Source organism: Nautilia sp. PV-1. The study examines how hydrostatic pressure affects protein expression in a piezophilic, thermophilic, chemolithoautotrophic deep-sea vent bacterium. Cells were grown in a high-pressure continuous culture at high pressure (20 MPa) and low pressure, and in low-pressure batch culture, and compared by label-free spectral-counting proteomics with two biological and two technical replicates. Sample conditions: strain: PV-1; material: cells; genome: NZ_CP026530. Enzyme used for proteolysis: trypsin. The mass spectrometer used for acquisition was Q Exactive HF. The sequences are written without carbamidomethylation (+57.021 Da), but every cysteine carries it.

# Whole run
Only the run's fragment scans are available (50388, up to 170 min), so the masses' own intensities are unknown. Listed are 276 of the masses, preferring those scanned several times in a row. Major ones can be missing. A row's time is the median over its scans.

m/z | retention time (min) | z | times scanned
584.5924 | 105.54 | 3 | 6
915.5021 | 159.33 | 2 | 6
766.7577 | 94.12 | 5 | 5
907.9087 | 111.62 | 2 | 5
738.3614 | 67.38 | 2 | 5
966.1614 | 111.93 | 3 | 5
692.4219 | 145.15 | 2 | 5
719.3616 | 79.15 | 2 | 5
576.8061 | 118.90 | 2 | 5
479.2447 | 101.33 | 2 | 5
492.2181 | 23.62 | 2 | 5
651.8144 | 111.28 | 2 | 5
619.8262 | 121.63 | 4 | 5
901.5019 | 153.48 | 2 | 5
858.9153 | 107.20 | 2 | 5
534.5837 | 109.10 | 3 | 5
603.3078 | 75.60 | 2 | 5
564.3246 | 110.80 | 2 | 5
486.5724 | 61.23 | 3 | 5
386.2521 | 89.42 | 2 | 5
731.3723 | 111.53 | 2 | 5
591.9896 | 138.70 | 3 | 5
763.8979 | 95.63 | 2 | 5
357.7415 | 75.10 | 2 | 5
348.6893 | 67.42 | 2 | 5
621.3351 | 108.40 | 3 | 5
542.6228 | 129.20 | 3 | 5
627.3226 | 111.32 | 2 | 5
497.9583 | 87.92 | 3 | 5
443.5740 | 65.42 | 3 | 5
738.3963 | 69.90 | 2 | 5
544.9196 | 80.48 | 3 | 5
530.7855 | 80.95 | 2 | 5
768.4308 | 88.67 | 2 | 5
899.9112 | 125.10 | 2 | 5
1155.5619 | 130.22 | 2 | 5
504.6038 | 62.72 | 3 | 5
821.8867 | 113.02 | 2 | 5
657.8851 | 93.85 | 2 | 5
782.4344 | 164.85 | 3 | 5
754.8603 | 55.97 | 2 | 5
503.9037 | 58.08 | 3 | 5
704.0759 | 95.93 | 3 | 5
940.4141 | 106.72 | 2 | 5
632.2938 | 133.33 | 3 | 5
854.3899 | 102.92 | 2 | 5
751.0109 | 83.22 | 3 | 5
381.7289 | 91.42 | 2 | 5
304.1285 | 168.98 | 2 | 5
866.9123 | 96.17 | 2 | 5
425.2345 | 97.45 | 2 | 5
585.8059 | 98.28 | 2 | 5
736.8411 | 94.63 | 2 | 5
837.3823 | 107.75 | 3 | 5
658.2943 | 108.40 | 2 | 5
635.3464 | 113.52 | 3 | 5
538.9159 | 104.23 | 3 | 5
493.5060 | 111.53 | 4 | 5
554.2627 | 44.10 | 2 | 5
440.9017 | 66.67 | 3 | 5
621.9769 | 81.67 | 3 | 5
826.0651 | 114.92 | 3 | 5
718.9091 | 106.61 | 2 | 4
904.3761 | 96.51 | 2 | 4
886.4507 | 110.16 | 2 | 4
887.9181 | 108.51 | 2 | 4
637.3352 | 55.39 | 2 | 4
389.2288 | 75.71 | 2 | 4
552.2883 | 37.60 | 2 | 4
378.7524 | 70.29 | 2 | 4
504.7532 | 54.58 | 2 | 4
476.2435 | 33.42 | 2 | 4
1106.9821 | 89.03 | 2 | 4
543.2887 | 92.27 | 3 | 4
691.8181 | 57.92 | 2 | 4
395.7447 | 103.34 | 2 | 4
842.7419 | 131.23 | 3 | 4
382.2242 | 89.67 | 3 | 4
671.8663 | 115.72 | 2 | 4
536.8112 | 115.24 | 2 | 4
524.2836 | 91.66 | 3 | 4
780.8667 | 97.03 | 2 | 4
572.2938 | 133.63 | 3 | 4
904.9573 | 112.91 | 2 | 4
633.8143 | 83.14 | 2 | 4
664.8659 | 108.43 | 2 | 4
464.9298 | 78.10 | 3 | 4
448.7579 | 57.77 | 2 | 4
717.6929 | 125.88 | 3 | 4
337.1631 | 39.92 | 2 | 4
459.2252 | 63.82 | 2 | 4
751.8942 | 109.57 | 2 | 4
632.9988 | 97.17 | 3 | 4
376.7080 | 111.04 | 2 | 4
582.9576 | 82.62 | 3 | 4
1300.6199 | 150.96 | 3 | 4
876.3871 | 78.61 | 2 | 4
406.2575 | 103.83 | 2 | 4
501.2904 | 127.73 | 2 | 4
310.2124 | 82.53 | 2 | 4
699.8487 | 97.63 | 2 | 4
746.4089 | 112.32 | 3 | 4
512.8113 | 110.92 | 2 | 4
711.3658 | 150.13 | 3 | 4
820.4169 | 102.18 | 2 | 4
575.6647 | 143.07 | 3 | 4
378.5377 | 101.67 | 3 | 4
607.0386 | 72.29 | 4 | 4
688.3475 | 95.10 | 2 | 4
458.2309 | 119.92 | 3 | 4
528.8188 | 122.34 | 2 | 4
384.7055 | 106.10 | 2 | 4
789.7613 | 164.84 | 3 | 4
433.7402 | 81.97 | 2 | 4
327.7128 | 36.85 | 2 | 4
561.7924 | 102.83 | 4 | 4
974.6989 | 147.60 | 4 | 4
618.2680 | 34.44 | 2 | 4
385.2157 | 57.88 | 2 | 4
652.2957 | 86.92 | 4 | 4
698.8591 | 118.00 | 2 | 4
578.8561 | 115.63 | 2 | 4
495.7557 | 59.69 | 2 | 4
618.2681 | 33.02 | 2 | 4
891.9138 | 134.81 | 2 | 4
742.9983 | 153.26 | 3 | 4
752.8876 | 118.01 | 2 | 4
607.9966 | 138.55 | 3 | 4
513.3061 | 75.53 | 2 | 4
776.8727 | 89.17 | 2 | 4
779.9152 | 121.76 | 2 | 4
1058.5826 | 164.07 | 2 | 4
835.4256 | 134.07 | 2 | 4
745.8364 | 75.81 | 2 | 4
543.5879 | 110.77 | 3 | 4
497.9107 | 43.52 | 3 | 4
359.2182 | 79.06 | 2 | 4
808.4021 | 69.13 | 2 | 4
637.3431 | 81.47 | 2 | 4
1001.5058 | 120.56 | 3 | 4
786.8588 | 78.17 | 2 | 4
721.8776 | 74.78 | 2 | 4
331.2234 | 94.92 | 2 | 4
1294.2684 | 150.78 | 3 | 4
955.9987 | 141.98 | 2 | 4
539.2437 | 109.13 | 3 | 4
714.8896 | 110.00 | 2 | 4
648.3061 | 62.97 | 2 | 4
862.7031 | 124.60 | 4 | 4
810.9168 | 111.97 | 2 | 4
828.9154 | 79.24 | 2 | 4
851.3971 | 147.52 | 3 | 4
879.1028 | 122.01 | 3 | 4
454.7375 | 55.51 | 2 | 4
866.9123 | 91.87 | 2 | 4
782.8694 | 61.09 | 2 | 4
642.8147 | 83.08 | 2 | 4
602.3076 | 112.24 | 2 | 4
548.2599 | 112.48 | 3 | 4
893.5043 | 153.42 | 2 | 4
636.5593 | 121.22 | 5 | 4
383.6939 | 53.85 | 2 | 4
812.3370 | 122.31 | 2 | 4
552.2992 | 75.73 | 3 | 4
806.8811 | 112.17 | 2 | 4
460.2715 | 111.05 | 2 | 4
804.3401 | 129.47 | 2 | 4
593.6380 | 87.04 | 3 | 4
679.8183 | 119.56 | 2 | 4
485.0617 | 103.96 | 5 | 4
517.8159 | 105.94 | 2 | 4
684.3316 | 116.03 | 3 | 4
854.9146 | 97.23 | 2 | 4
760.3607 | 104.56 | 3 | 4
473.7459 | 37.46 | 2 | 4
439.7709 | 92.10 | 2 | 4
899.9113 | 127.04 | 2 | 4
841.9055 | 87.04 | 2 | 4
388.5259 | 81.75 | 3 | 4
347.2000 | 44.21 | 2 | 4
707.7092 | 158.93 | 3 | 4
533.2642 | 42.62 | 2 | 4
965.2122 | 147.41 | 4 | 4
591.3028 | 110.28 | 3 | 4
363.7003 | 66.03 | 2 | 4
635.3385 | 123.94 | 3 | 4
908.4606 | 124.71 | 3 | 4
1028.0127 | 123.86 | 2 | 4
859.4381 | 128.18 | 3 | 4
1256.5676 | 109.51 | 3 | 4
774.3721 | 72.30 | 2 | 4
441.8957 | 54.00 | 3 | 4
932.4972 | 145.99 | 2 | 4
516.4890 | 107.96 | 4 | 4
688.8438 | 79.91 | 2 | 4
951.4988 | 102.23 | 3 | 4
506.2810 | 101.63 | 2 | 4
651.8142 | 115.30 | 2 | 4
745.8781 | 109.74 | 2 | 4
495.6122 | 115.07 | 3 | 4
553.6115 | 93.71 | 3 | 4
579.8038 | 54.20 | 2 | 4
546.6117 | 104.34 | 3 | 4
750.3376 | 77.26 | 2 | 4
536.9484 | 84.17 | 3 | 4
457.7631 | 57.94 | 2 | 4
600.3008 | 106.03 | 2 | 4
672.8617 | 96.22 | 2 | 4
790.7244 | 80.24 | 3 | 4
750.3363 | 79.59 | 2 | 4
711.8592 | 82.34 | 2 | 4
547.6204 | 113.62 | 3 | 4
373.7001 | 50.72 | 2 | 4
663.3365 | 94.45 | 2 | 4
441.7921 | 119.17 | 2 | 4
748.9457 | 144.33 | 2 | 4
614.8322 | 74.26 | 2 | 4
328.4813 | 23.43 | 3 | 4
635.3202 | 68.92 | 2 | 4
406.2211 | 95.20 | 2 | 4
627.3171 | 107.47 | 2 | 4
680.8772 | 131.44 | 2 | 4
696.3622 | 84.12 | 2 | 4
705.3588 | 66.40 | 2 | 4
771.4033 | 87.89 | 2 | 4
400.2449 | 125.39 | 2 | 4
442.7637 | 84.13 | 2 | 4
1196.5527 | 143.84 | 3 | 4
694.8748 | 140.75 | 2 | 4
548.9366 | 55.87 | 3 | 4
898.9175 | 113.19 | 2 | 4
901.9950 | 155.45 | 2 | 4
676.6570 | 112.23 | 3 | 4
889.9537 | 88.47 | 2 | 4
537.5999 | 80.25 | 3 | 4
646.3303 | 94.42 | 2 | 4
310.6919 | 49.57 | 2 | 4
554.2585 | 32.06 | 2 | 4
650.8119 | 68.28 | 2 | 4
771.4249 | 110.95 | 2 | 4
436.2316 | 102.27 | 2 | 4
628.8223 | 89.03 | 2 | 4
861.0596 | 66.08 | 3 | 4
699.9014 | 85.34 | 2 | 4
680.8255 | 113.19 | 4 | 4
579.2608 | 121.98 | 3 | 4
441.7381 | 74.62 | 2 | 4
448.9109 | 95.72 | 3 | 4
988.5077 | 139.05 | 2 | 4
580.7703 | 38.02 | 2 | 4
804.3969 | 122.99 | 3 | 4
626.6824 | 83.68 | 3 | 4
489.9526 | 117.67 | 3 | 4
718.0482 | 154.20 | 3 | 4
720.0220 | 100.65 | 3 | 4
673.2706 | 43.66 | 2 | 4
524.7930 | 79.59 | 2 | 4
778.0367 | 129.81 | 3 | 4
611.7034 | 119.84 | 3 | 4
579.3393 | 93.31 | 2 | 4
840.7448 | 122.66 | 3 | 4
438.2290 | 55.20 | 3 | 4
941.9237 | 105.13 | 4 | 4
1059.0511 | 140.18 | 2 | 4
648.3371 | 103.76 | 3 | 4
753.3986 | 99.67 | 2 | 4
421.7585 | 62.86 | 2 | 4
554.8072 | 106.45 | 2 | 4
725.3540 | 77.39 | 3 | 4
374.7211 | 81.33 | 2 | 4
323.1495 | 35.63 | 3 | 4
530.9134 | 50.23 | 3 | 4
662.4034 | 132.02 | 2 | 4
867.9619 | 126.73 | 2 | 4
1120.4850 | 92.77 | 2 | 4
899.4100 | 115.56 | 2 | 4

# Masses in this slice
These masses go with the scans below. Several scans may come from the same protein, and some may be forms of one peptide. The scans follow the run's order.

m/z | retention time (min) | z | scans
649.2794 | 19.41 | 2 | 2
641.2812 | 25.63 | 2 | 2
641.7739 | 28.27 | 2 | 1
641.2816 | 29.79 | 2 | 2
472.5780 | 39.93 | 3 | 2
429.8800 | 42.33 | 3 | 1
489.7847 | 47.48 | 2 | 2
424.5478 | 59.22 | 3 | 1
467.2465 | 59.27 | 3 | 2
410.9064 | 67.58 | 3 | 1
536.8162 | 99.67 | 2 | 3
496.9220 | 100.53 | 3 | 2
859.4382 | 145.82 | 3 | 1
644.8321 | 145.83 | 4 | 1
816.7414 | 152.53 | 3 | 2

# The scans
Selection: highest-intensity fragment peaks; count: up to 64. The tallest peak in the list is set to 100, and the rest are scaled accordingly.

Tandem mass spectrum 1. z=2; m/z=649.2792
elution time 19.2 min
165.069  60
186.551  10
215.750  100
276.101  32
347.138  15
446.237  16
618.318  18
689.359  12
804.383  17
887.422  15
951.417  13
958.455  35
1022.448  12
Labelled peaks:
m/z 276.101: b2
m/z 347.138: b3
m/z 446.237: y4
m/z 618.318: y6
m/z 689.359: y7
m/z 804.383: y8
m/z 887.422: y9-CH4SO
m/z 951.417: y9
m/z 958.455: y10-CH4SO
m/z 1022.448: y10
Candidate: M[Oxidation]QAM[Oxidation]DAATNNAK
Posterior probability: 0.99
Other contenders: none in contention
Source protein: ATP synthase gamma chain (atpG, B9L7Y6, Nautilia profundicola)

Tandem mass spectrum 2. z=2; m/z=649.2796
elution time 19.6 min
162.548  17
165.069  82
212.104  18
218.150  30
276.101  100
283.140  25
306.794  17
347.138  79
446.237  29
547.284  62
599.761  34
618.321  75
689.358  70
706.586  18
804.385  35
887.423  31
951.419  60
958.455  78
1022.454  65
Same precursor as scan 1 and at about the same time. Shared peaks include that scan's b2, b3, y4, y6, y7, y8, y9 and y10.
Labelled peaks:
m/z 212.104: b2-CH4SO
m/z 218.150: y2
m/z 276.101: b2
m/z 283.140: b3-CH4SO
m/z 347.138: b3
m/z 446.237: y4
m/z 547.284: y5
m/z 618.321: y6
m/z 689.358: y7
m/z 804.385: y8
m/z 887.423: y9-CH4SO
m/z 951.419: y9
m/z 958.455: y10-CH4SO
m/z 1022.454: y10
Candidate: M[Oxidation]QAM[Oxidation]DAATNNAK
Posterior probability: 0.99
Other contenders: none in contention
Source protein: ATP synthase gamma chain (atpG, B9L7Y6, Nautilia profundicola)

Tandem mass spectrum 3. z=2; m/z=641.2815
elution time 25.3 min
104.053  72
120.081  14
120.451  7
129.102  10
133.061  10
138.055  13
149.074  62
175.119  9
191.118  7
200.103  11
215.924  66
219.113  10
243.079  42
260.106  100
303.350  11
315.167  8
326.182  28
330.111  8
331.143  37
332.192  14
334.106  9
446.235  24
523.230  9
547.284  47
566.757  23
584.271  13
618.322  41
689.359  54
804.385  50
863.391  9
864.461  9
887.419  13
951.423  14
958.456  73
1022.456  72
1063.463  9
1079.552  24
Compared with scan 1, this peptide measures about 16.00 Da lighter. The peaks in common include scan 1's y4, y6, y7, y8, y9 and y10. Shifted by that mass: scan 1's b2 to 260.106, b3 to 331.143.
Labelled peaks:
m/z 104.053: Imm-M
m/z 129.102: y1-H2O
m/z 200.103: internal-QA
m/z 243.079: b2-NH3
m/z 260.106: b2
m/z 315.167: y3-NH3
m/z 331.143: b3
m/z 332.192: y3
m/z 334.106: internal-AM[Oxidation]D
m/z 446.235: y4
m/z 547.284: y5
m/z 566.757: y11-H2O^2+
m/z 618.322: y6
m/z 689.359: y7
m/z 804.385: y8
m/z 887.419: y9-CH4SO
m/z 951.423: y9
m/z 958.456: y10-CH4SO
m/z 1022.456: y10
Candidate: MQAM[Oxidation]DAATNNAK
Posterior probability: 0.99
Other contenders: none in contention
Source protein: ATP synthase gamma chain (atpG, B9L7Y6, Nautilia profundicola)

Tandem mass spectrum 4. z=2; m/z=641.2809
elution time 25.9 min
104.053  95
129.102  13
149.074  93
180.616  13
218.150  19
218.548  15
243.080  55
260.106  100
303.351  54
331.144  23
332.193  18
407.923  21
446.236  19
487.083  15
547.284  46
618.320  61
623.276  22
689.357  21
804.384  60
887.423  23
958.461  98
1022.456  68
Same precursor as scan 3. Shared peaks include that scan's b3, y3, y4, y5, y6, y7, y8 and y10.
Labelled peaks:
m/z 104.053: Imm-M
m/z 129.102: y1-H2O
m/z 218.150: y2
m/z 243.080: b2-NH3
m/z 260.106: b2
m/z 331.144: b3
m/z 332.193: y3
m/z 446.236: y4
m/z 547.284: y5
m/z 618.320: y6
m/z 689.357: y7
m/z 804.384: y8
m/z 887.423: y9-CH4SO
m/z 958.461: y10-CH4SO
m/z 1022.456: y10
Candidate: MQAM[Oxidation]DAATNNAK
Posterior probability: 0.99
Other contenders: none in contention
Source protein: ATP synthase gamma chain (atpG, B9L7Y6, Nautilia profundicola)

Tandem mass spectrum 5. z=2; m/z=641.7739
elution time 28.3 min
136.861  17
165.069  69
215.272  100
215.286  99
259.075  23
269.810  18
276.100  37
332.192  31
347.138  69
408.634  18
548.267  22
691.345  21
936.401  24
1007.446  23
Compared with scan 1, the neutral mass is about 15.01 Da lighter. Recurring here: that scan's b2 and b3. Moved by the same mass: scan 1's y9 to 936.401, y10 to 1007.446.
Labelled peaks:
m/z 259.075: b2-NH3
m/z 276.100: b2
m/z 332.192: y3
m/z 347.138: b3
m/z 548.267: y5
m/z 936.401: y9
m/z 1007.446: y10
Candidate: M[Oxidation]QAMDAATN[Deamidated]NAK
Posterior probability: 0.85
Other contenders: none in contention
Source protein: ATP synthase gamma chain (atpG, B9L7Y6, Nautilia profundicola)

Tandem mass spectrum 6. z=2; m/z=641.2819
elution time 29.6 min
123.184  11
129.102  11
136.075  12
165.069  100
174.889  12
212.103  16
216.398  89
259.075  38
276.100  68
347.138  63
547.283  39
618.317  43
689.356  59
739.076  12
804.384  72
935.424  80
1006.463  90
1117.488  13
The same precursor as scan 3, but 4 min later. A modification may sit on another residue here, which would move the fragments between the two sites. Shared peaks include scan 3's y5, y6, y7 and y8.
Labelled peaks:
m/z 129.102: y1-H2O
m/z 212.103: b2-CH4SO
m/z 259.075: b2-NH3
m/z 276.100: b2
m/z 347.138: b3
m/z 547.283: y5
m/z 618.317: y6
m/z 689.356: y7
m/z 804.384: y8
m/z 935.424: y9
m/z 1006.463: y10
m/z 1117.488: y11-NH3
Candidate: M[Oxidation]QAMDAATNNAK
Posterior probability: 0.99
Other contenders: none in contention
Source protein: ATP synthase gamma chain (atpG, B9L7Y6, Nautilia profundicola)

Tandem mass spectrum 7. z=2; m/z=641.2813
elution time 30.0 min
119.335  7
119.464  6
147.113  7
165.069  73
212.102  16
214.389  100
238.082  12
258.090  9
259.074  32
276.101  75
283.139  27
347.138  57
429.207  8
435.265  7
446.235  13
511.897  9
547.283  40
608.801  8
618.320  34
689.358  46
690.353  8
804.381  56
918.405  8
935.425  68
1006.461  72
Same precursor as scan 3, but 5 min later. A modification may sit on another residue here, which would move the fragments between the two sites. The peaks in common include scan 3's y4, y5, y6, y7 and y8.
Labelled peaks:
m/z 147.113: y1
m/z 212.102: b2-CH4SO
m/z 258.090: b2-H2O
m/z 259.074: b2-NH3
m/z 276.101: b2
m/z 283.139: b3-CH4SO
m/z 347.138: b3
m/z 429.207: y4-NH3
m/z 446.235: y4
m/z 547.283: y5
m/z 618.320: y6
m/z 689.358: y7
m/z 804.381: y8
m/z 918.405: y9-NH3
m/z 935.425: y9
m/z 1006.461: y10
Candidate: M[Oxidation]QAMDAATNNAK
Posterior probability: 0.99
Other contenders: none in contention
Source protein: ATP synthase gamma chain (atpG, B9L7Y6, Nautilia profundicola)

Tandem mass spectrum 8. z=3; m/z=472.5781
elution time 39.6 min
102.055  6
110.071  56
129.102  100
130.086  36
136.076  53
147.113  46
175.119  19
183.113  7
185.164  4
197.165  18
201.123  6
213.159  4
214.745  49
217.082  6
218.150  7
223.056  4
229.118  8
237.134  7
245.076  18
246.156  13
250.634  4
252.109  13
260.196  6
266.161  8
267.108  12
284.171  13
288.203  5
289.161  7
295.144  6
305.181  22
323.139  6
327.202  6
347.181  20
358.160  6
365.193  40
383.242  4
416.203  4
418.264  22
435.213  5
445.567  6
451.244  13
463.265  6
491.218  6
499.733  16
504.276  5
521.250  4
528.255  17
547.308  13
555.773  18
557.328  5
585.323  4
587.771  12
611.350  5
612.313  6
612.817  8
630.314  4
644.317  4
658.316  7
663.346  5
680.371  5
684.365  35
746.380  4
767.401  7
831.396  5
Labelled peaks:
m/z 102.055: Imm-E
m/z 110.071: Imm-H
m/z 129.102: y1-H2O
m/z 130.086: y1-NH3
m/z 147.113: y1
m/z 201.123: y2-NH3
m/z 218.150: y2
m/z 305.181: y3
m/z 358.160: internal-IDE
m/z 416.203: y7^2+
m/z 418.264: y4
m/z 435.213: b7^2+
m/z 451.244: precursor-CH4SO^3+
m/z 491.218: b8-NH3^2+
m/z 499.733: b8^2+
m/z 521.250: y9-H2O^2+
m/z 547.308: y5
m/z 555.773: y10-CH4SO^2+
m/z 557.328: a5
m/z 585.323: b5
m/z 587.771: y10^2+
m/z 612.313: y11-CH4SO^2+
m/z 612.817: y11-CH4SO^2+ 13C
m/z 644.317: y11^2+
m/z 684.365: y6
m/z 767.401: y7-CH4SO
m/z 831.396: y7
Candidate: KIDEVM[Oxidation]HEISAK
Posterior probability: 0.99
Other contenders: none in contention
Source protein: ATP synthase gamma chain (atpG, B9L7Y6, Nautilia profundicola)

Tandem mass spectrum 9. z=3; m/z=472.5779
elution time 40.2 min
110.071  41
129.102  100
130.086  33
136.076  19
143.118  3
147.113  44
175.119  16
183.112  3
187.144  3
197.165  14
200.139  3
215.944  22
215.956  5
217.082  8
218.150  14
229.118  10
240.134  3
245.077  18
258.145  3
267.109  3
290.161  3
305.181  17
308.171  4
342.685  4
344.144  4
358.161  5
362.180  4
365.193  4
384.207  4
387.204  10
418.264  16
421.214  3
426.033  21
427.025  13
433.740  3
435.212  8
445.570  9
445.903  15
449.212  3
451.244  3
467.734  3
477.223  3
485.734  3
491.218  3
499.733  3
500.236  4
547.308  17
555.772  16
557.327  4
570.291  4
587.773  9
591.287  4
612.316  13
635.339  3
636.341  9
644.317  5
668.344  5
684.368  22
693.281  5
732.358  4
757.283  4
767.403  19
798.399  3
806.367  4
Same precursor as scan 8. The peaks in common include scan 8's y1, y2, y3, y4, y5, y6, y10^2+ and y11^2+.
Labelled peaks:
m/z 110.071: Imm-H
m/z 129.102: y1-H2O
m/z 130.086: y1-NH3
m/z 147.113: y1
m/z 200.139: y2-H2O
m/z 218.150: y2
m/z 305.181: y3
m/z 342.685: y6^2+
m/z 344.144: internal-DEV
m/z 358.161: internal-IDE
m/z 418.264: y4
m/z 435.212: b7^2+
m/z 451.244: precursor-CH4SO^3+
m/z 491.218: b8-NH3^2+
m/z 499.733: b8^2+
m/z 547.308: y5
m/z 555.772: y10-CH4SO^2+
m/z 587.773: y10^2+
m/z 612.316: y11-CH4SO^2+
m/z 644.317: y11^2+
m/z 684.368: y6
m/z 732.358: b6
m/z 767.403: y7-CH4SO
Candidate: KIDEVM[Oxidation]HEISAK
Posterior probability: 0.99
Other contenders: none in contention
Source protein: ATP synthase gamma chain (atpG, B9L7Y6, Nautilia profundicola)

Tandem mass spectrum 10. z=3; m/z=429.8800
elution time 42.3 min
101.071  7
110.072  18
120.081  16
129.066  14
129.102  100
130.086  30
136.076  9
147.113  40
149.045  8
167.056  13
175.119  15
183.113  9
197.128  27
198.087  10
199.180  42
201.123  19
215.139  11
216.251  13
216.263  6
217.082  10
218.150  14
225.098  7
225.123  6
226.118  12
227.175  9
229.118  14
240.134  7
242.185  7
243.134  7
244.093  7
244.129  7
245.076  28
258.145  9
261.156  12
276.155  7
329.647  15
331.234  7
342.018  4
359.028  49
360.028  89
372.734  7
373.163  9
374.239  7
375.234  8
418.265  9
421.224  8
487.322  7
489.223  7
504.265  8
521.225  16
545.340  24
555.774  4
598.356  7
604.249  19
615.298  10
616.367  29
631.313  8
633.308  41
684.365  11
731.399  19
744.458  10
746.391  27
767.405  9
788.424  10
Relative to scan 9, this peptide measures about 128.09 Da lighter. Shared peaks include scan 9's y1, y2, y4 and y6.
Labelled peaks:
m/z 110.072: Imm-H
m/z 129.102: y1-H2O
m/z 130.086: y1-NH3
m/z 147.113: y1
m/z 201.123: a2
m/z 218.150: y2
m/z 229.118: b2
m/z 418.265: y4
m/z 684.365: y6
m/z 767.405: y7-CH4SO
Candidate: IDEVM[Oxidation]HEISAK
Posterior probability: 0.90
Other contenders: none in contention
Source protein: ATP synthase gamma chain (atpG, B9L7Y6, Nautilia profundicola)

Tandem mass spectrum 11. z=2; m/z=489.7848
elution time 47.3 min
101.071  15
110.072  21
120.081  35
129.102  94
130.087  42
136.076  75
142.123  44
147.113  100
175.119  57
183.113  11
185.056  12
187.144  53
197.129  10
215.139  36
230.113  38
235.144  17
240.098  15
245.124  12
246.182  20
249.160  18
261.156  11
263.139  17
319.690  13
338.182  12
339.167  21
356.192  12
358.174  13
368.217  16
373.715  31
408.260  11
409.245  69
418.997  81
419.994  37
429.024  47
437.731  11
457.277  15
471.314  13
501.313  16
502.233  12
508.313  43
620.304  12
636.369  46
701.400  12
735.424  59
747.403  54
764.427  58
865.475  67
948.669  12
Labelled peaks:
m/z 101.071: Imm-Q
m/z 129.102: y1-H2O
m/z 130.087: y1-NH3
m/z 136.076: Imm-Y
m/z 147.113: y1
m/z 187.144: a2
m/z 197.129: b2-H2O
m/z 215.139: b2
m/z 230.113: internal-TQ
m/z 235.144: internal-VY-CO
m/z 246.182: y2
m/z 263.139: internal-VY
m/z 356.192: internal-QQV
m/z 358.174: internal-TQQ
m/z 409.245: y3
m/z 508.313: y4
m/z 636.369: y5
m/z 747.403: y6-NH3
m/z 764.427: y6
m/z 865.475: y7
Candidate: LTQQVYVK
Posterior probability: 0.99
Other contenders: none in contention
Source protein: ATP synthase gamma chain (atpG, B9L7Y6, Nautilia profundicola)

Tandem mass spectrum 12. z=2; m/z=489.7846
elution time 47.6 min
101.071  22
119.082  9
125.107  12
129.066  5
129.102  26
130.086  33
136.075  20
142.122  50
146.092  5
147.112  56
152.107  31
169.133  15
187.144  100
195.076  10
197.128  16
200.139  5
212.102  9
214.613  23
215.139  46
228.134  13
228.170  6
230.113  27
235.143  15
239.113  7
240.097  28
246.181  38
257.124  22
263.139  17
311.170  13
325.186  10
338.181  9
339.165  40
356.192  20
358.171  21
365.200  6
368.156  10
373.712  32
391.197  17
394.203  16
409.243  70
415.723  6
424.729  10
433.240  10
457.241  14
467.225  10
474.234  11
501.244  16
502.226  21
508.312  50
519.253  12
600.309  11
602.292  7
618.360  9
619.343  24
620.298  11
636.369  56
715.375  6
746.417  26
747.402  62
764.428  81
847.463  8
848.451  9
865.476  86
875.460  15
Same precursor as scan 11 and at about the same time. The peaks in common include scan 11's b2, y1, y2, y3, y4, y5, y6 and y7.
Labelled peaks:
m/z 101.071: Imm-Q
m/z 129.102: y1-H2O
m/z 130.086: y1-NH3
m/z 136.075: Imm-Y
m/z 147.112: y1
m/z 187.144: a2
m/z 197.128: b2-H2O
m/z 200.139: internal-QV-CO
m/z 212.102: internal-TQ-H2O
m/z 215.139: b2
m/z 228.134: internal-QV
m/z 228.170: y2-H2O
m/z 230.113: internal-TQ
m/z 235.143: internal-VY-CO
m/z 246.181: y2
m/z 257.124: internal-QQ
m/z 263.139: internal-VY
m/z 325.186: b3-H2O
m/z 356.192: internal-QQV
m/z 358.171: internal-TQQ
m/z 391.197: internal-QVY
m/z 409.243: y3
m/z 424.729: y7-NH3^2+
m/z 433.240: y7^2+
m/z 457.241: internal-TQQV
m/z 508.312: y4
m/z 519.253: internal-QQVY
m/z 619.343: y5-NH3
m/z 636.369: y5
m/z 715.375: b6-H2O
m/z 747.402: y6-NH3
m/z 764.428: y6
m/z 847.463: y7-H2O
m/z 848.451: y7-NH3
m/z 865.476: y7
Candidate: LTQQVYVK
Posterior probability: 0.99
Other contenders: none in contention
Source protein: ATP synthase gamma chain (atpG, B9L7Y6, Nautilia profundicola)

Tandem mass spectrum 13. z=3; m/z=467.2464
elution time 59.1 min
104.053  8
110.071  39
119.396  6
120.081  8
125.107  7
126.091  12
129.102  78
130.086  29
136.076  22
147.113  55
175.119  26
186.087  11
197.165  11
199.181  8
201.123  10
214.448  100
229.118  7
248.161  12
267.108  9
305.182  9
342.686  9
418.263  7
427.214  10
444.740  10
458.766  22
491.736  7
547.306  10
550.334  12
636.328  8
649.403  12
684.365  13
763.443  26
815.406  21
Against scan 9, the neutral mass is about 15.99 Da lighter. Shared peaks include that scan's y1, y3, y4, y5, y6 and y6^2+. Moved by the same mass, divided by the ion's charge: that scan's b7^2+ to 427.214, b8^2+ to 491.736.
Labelled peaks:
m/z 104.053: Imm-M
m/z 110.071: Imm-H
m/z 129.102: y1-H2O
m/z 130.086: y1-NH3
m/z 147.113: y1
m/z 201.123: y2-NH3
m/z 305.182: y3
m/z 342.686: y6^2+
m/z 418.263: y4
m/z 427.214: b7^2+
m/z 491.736: b8^2+
m/z 547.306: y5
m/z 684.365: y6
m/z 815.406: y7
Candidate: KIDEVMHEISAK
Posterior probability: 0.99
Other contenders: none in contention
Source protein: ATP synthase gamma chain (atpG, B9L7Y6, Nautilia profundicola)

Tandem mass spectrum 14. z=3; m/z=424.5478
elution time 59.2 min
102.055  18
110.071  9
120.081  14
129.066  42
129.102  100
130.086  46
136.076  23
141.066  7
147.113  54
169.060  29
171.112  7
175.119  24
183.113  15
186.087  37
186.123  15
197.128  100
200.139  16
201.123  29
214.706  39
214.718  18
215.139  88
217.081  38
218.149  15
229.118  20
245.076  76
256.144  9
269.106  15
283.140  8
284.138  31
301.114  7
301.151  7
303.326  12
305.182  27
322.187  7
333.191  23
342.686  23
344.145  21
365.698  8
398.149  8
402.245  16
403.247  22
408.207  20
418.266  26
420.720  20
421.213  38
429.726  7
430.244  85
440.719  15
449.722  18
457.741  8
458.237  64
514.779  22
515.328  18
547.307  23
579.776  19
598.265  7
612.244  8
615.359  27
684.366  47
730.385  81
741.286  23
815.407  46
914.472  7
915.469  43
Against scan 10, this peptide measures about 16.00 Da lighter. Shared peaks include that scan's b2, y1, y2, y4 and y6.
Labelled peaks:
m/z 102.055: Imm-E
m/z 110.071: Imm-H
m/z 129.102: y1-H2O
m/z 130.086: y1-NH3
m/z 147.113: y1
m/z 200.139: y2-H2O
m/z 201.123: a2
m/z 218.149: y2
m/z 229.118: b2
m/z 305.182: y3
m/z 342.686: y6^2+
m/z 344.145: internal-DEV
m/z 398.149: internal-MHE
m/z 408.207: y7^2+
m/z 418.266: y4
m/z 457.741: y8^2+
m/z 547.307: y5
m/z 579.776: y10^2+
m/z 684.366: y6
m/z 815.407: y7
m/z 914.472: y8
Candidate: IDEVMHEISAK
Posterior probability: 0.99
Other contenders: none in contention
Source protein: ATP synthase gamma chain (atpG, B9L7Y6, Nautilia profundicola)

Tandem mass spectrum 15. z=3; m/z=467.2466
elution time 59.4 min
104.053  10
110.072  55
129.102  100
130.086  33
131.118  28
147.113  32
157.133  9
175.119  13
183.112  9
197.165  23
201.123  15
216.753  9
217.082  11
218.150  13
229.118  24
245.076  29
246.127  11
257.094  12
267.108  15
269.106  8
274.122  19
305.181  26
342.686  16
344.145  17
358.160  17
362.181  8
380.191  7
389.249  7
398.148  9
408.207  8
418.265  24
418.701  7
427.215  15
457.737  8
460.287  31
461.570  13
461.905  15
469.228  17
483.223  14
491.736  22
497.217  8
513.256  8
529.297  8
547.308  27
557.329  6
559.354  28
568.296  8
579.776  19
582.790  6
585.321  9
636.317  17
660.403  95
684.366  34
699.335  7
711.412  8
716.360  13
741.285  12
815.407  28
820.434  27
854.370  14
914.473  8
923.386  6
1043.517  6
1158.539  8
Same precursor as scan 13 and at about the same time. Shared peaks include that scan's b8^2+, y1, y3, y4, y5, y6, y6^2+ and y7.
Labelled peaks:
m/z 104.053: Imm-M
m/z 110.072: Imm-H
m/z 129.102: y1-H2O
m/z 130.086: y1-NH3
m/z 147.113: y1
m/z 201.123: y2-NH3
m/z 217.082: internal-DE-CO
m/z 218.150: y2
m/z 229.118: internal-ID
m/z 245.076: internal-DE
m/z 267.108: internal-HE
m/z 269.106: internal-MH
m/z 305.181: y3
m/z 342.686: y6^2+
m/z 344.145: internal-DEV
m/z 358.160: internal-IDE
m/z 362.181: internal-HEI-H2O
m/z 380.191: internal-HEI
m/z 398.148: internal-MHE
m/z 408.207: y7^2+
m/z 418.265: y4
m/z 418.701: b7-NH3^2+
m/z 427.215: b7^2+
m/z 457.737: y8^2+
m/z 461.570: precursor-NH3^3+
m/z 461.905: precursor-NH3^3+ 13C
m/z 469.228: b4-NH3
m/z 483.223: b8-NH3^2+
m/z 491.736: b8^2+
m/z 497.217: internal-EVMH
m/z 513.256: y9-H2O^2+
m/z 529.297: y5-H2O
m/z 547.308: y5
m/z 557.329: a5
m/z 568.296: b5-NH3
m/z 579.776: y10^2+
m/z 582.790: b10-H2O^2+
m/z 585.321: b5
m/z 636.317: y11^2+
m/z 684.366: y6
m/z 699.335: b6-NH3
m/z 716.360: b6
m/z 815.407: y7
m/z 914.473: y8
m/z 1043.517: y9
m/z 1158.539: y10
Candidate: KIDEVMHEISAK
Posterior probability: 0.99
Other contenders: none in contention
Source protein: ATP synthase gamma chain (atpG, B9L7Y6, Nautilia profundicola)
Probable second peptide in the scan: LCTVATLR/2 at m/z 467.26, with y1 175.119, b2 274.122, y3 389.249, y4 460.287, y5 559.354, y6 660.403, y7 820.434

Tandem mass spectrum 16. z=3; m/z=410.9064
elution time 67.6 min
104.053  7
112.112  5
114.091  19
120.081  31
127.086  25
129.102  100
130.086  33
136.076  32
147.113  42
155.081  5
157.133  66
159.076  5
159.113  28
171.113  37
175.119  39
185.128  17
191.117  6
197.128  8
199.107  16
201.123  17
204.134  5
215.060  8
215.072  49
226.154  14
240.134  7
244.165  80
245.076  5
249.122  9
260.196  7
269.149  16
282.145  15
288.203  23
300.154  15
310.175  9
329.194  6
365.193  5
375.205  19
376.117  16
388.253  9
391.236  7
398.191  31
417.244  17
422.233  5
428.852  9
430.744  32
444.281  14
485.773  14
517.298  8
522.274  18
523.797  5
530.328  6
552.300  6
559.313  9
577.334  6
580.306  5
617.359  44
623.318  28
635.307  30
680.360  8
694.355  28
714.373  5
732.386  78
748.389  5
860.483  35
Labelled peaks:
m/z 157.133: a2
m/z 175.119: y1
m/z 185.128: b2
m/z 244.165: a3
m/z 288.203: y2
m/z 417.244: y3
m/z 422.233: y7-NH3^2+
m/z 430.744: y7^2+
m/z 523.797: y9^2+
m/z 530.328: y4
m/z 559.313: y10^2+
m/z 617.359: y5
m/z 714.373: y6-H2O
m/z 732.386: y6
m/z 860.483: y7
Candidate: LASVKDSIELR
Posterior probability: 0.99
Other contenders: none in contention
Source protein: ATP synthase gamma chain (atpG, B9L7Y6, Nautilia profundicola)
Probable second peptide in the scan: ALDEMLK/2 at m/z 410.22, with y1 147.113, y2 260.196, b3 300.154, y3 391.236, y5 635.307, y6 748.389

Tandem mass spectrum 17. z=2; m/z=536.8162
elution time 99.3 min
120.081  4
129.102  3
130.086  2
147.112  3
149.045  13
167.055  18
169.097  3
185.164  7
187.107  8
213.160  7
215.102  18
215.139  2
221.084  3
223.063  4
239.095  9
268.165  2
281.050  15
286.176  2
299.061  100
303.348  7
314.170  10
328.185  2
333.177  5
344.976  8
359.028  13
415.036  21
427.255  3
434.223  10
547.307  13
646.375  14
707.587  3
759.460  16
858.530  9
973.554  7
Labelled peaks:
m/z 129.102: y1-H2O
m/z 130.086: y1-NH3
m/z 147.112: y1
m/z 187.107: a2
m/z 215.102: b2
m/z 286.176: a3
m/z 314.170: b3
m/z 328.185: internal-DVI
m/z 333.177: y3
m/z 427.255: b4
m/z 434.223: y4
m/z 547.307: y5
m/z 646.375: y6
m/z 759.460: y7
m/z 858.530: y8
m/z 973.554: y9
Candidate: VDVIVITADK
Posterior probability: 0.99
Other contenders: none in contention
Source protein: ATP synthase gamma chain (atpG, B9L7Y6, Nautilia profundicola)

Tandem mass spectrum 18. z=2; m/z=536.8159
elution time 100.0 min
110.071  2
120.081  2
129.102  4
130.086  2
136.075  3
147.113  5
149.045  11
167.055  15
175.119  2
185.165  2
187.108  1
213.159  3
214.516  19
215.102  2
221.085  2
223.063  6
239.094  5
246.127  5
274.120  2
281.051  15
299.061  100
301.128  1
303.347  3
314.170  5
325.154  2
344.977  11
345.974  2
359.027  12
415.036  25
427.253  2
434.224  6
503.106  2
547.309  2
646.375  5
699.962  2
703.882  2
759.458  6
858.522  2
Same precursor as scan 17. Shared peaks include that scan's b3, b4, y1, y4, y5, y6, y7 and y8.
Labelled peaks:
m/z 129.102: y1-H2O
m/z 130.086: y1-NH3
m/z 147.113: y1
m/z 187.108: a2
m/z 215.102: b2
m/z 314.170: b3
m/z 427.253: b4
m/z 434.224: y4
m/z 547.309: y5
m/z 646.375: y6
m/z 759.458: y7
m/z 858.522: y8
Candidate: VDVIVITADK
Posterior probability: 0.90
Other contenders: none in contention
Source protein: ATP synthase gamma chain (atpG, B9L7Y6, Nautilia profundicola)

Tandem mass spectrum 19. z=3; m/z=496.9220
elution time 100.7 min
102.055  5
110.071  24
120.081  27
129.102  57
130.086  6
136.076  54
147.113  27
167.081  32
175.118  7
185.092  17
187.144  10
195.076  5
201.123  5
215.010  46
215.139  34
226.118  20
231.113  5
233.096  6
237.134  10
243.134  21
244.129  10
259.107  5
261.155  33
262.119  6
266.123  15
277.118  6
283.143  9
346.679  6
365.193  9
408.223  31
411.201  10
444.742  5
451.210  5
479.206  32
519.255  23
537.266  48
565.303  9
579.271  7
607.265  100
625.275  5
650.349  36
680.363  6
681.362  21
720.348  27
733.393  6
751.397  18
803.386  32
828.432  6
Labelled peaks:
m/z 102.055: a1
m/z 110.071: Imm-H
m/z 120.081: Imm-F
m/z 129.102: y1-H2O
m/z 130.086: y1-NH3
m/z 147.113: y1
m/z 187.144: internal-LT-CO
m/z 215.139: internal-LT
m/z 233.096: a2
m/z 237.134: internal-VH
m/z 243.134: internal-LE
m/z 244.129: y2-NH3
m/z 259.107: internal-EF-H2O
m/z 261.155: y2
m/z 262.119: internal-FN
m/z 266.123: internal-HQ
m/z 277.118: internal-EF
m/z 365.193: internal-VHQ
m/z 408.223: y3
m/z 411.201: b7-H2O^2+
m/z 479.206: b4-H2O
m/z 519.255: y4-H2O
m/z 537.266: y4
m/z 565.303: y9^2+
m/z 607.265: b5-H2O
m/z 625.275: b5
m/z 650.349: y5
m/z 680.363: y11^2+
m/z 720.348: b6-H2O
m/z 733.393: y6-H2O
m/z 751.397: y6
Candidate: EMVHQLTLEFNK
Posterior probability: 0.99
Other contenders: none in contention
Source protein: ATP synthase gamma chain (atpG, B9L7Y6, Nautilia profundicola)

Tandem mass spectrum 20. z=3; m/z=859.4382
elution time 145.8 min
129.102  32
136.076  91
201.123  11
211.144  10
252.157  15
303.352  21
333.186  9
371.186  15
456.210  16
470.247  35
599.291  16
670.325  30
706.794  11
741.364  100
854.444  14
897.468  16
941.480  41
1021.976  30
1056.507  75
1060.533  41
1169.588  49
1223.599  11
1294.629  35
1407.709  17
Labelled peaks:
m/z 136.076: Imm-Y
m/z 201.123: internal-SL
m/z 333.186: y3
m/z 371.186: y7^2+
m/z 470.247: y4
m/z 599.291: y5
m/z 670.325: y6
m/z 741.364: y7
m/z 854.444: y8
m/z 897.468: b7
m/z 941.480: y9
m/z 1056.507: y10
m/z 1060.533: b8
m/z 1169.588: y11
m/z 1223.599: b9
m/z 1294.629: b10
m/z 1407.709: b11
Candidate: KYIEYSLYYALLDSLAAEHSAR
Posterior probability: 0.99
Other contenders: none in contention
Source protein: ATP synthase gamma chain (atpG, B9L7Y6, Nautilia profundicola)

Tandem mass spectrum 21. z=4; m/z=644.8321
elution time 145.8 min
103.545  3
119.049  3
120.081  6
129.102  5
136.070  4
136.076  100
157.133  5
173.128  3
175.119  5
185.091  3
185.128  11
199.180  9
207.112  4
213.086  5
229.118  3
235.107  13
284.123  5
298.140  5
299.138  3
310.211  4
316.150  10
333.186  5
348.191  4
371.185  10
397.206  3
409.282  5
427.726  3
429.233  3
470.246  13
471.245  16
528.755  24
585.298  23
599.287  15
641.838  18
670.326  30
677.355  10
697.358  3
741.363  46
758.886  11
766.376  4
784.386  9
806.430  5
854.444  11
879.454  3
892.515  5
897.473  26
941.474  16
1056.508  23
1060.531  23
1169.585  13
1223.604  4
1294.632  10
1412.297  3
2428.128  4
Same neutral mass as scan 20, in a different charge state and at about the same time. The peaks in common include that scan's y5, y6, y7, y7^2+, y8, y9, y10 and y11.
Labelled peaks:
m/z 136.076: Imm-Y
m/z 157.133: internal-AL-CO
m/z 175.119: y1
m/z 185.128: internal-AL
m/z 207.112: internal-YA-CO
m/z 229.118: internal-LD
m/z 235.107: internal-YA
m/z 298.140: internal-LDS-H2O
m/z 316.150: internal-LDS
m/z 333.186: y3
m/z 348.191: internal-YAL
m/z 371.185: y7^2+
m/z 427.726: y8^2+
m/z 429.233: internal-LLDS
m/z 470.246: y4
m/z 471.245: y9^2+
m/z 528.755: y10^2+
m/z 585.298: y11^2+
m/z 599.287: y5
m/z 641.838: y12^2+
m/z 670.326: y6
m/z 677.355: y13^2+
m/z 697.358: b5
m/z 741.363: y7
m/z 758.886: y14^2+
m/z 766.376: b6-H2O
m/z 784.386: b6
m/z 854.444: y8
m/z 879.454: b7-H2O
m/z 897.473: b7
m/z 941.474: y9
m/z 1056.508: y10
m/z 1060.531: b8
m/z 1169.585: y11
m/z 1223.604: b9
m/z 1294.632: b10
Candidate: KYIEYSLYYALLDSLAAEHSAR
Posterior probability: 0.99
Other contenders: none in contention
Source protein: ATP synthase gamma chain (atpG, B9L7Y6, Nautilia profundicola)

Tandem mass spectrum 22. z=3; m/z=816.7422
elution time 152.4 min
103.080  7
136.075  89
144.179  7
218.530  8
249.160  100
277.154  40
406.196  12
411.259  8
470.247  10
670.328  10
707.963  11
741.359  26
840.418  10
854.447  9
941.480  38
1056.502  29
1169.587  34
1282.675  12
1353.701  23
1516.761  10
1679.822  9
Relative to scan 20, this peptide measures about 128.09 Da lighter. Shared peaks include scan 20's y4, y6, y7, y8, y9, y10 and y11.
Labelled peaks:
m/z 136.075: Imm-Y
m/z 249.160: a2
m/z 277.154: b2
m/z 406.196: b3
m/z 470.247: y4
m/z 670.328: y6
m/z 741.359: y7
m/z 840.418: y15^2+
m/z 854.447: y8
m/z 941.480: y9
m/z 1056.502: y10
m/z 1169.587: y11
m/z 1282.675: y12
m/z 1353.701: y13
m/z 1516.761: y14
m/z 1679.822: y15
Candidate: YIEYSLYYALLDSLAAEHSAR
Posterior probability: 0.99
Other contenders: none in contention
Source protein: ATP synthase gamma chain (atpG, B9L7Y6, Nautilia profundicola)

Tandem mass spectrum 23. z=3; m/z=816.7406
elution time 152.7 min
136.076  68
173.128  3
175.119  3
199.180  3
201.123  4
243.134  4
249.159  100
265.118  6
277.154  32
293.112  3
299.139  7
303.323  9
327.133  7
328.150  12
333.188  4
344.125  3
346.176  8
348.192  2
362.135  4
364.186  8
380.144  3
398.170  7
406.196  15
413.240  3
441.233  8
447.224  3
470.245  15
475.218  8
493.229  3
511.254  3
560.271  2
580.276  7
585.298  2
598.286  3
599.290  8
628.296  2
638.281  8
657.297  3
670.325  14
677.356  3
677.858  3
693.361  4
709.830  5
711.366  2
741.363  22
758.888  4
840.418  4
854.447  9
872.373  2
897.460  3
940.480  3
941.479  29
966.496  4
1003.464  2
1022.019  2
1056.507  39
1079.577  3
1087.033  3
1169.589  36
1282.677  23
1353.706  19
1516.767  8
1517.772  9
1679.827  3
Same precursor as scan 22 and at about the same time. The peaks in common include that scan's y9, y10, y11, y12, y13, y14, y15 and y15^2+.
Labelled peaks:
m/z 136.076: Imm-Y
m/z 173.128: internal-SL-CO
m/z 175.119: y1
m/z 201.123: internal-SL
m/z 243.134: internal-IE
m/z 249.159: a2
m/z 265.118: internal-EY-CO
m/z 277.154: b2
m/z 293.112: internal-EY
m/z 299.139: internal-YY-CO
m/z 327.133: internal-YY
m/z 333.188: y3
m/z 346.176: internal-YSL-H2O
m/z 348.192: internal-YAL
m/z 362.135: internal-EYS-H2O
m/z 364.186: internal-YSL
m/z 380.144: internal-EYS
m/z 398.170: internal-YYA
m/z 406.196: b3
m/z 413.240: internal-ALLD
m/z 470.245: y4
m/z 493.229: internal-IEYS
m/z 511.254: internal-LYYA
m/z 585.298: y11^2+
m/z 599.290: y5
m/z 638.281: b5-H2O
m/z 670.325: y6
m/z 677.356: y13^2+
m/z 677.858: y13^2+ 13C
m/z 741.363: y7
m/z 758.888: y14^2+
m/z 840.418: y15^2+
m/z 854.447: y8
m/z 940.480: y17^2+
m/z 941.479: y9
m/z 1022.019: y18^2+
m/z 1056.507: y10
m/z 1169.589: y11
m/z 1282.677: y12
m/z 1353.706: y13
m/z 1516.767: y14
m/z 1517.772: y14 13C
m/z 1679.827: y15
Candidate: YIEYSLYYALLDSLAAEHSAR
Posterior probability: 0.99
Other contenders: none in contention
Source protein: ATP synthase gamma chain (atpG, B9L7Y6, Nautilia profundicola)

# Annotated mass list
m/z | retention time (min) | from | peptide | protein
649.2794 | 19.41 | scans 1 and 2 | M[Oxidation]QAM[Oxidation]DAATNNAK | atpG
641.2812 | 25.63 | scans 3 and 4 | MQAM[Oxidation]DAATNNAK | atpG
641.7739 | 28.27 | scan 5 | M[Oxidation]QAMDAATN[Deamidated]NAK | atpG
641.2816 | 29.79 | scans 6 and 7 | M[Oxidation]QAMDAATNNAK | atpG
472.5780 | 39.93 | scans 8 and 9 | KIDEVM[Oxidation]HEISAK | atpG
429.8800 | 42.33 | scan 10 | IDEVM[Oxidation]HEISAK | atpG
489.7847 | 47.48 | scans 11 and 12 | LTQQVYVK | atpG
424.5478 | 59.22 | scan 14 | IDEVMHEISAK | atpG
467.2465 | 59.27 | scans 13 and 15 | KIDEVMHEISAK | atpG
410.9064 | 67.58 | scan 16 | LASVKDSIELR | atpG
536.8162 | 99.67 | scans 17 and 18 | VDVIVITADK | atpG
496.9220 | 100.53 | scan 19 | EMVHQLTLEFNK | atpG
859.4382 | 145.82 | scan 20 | KYIEYSLYYALLDSLAAEHSAR | atpG
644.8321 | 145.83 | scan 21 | KYIEYSLYYALLDSLAAEHSAR | atpG
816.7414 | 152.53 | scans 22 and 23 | YIEYSLYYALLDSLAAEHSAR | atpG

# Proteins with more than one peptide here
- Scans 1, 2, 3, 4, 5, 6, 7, 8, 9, 10, 11, 12, 13, 14, 15, 16, 17, 18, 19, 20, 21, 22 and 23: 9 peptides of ATP synthase gamma chain (atpG, B9L7Y6, Nautilia profundicola). These scans cover residues 48-70, 81-90, 184-191 and 225-270 of its 292 residues.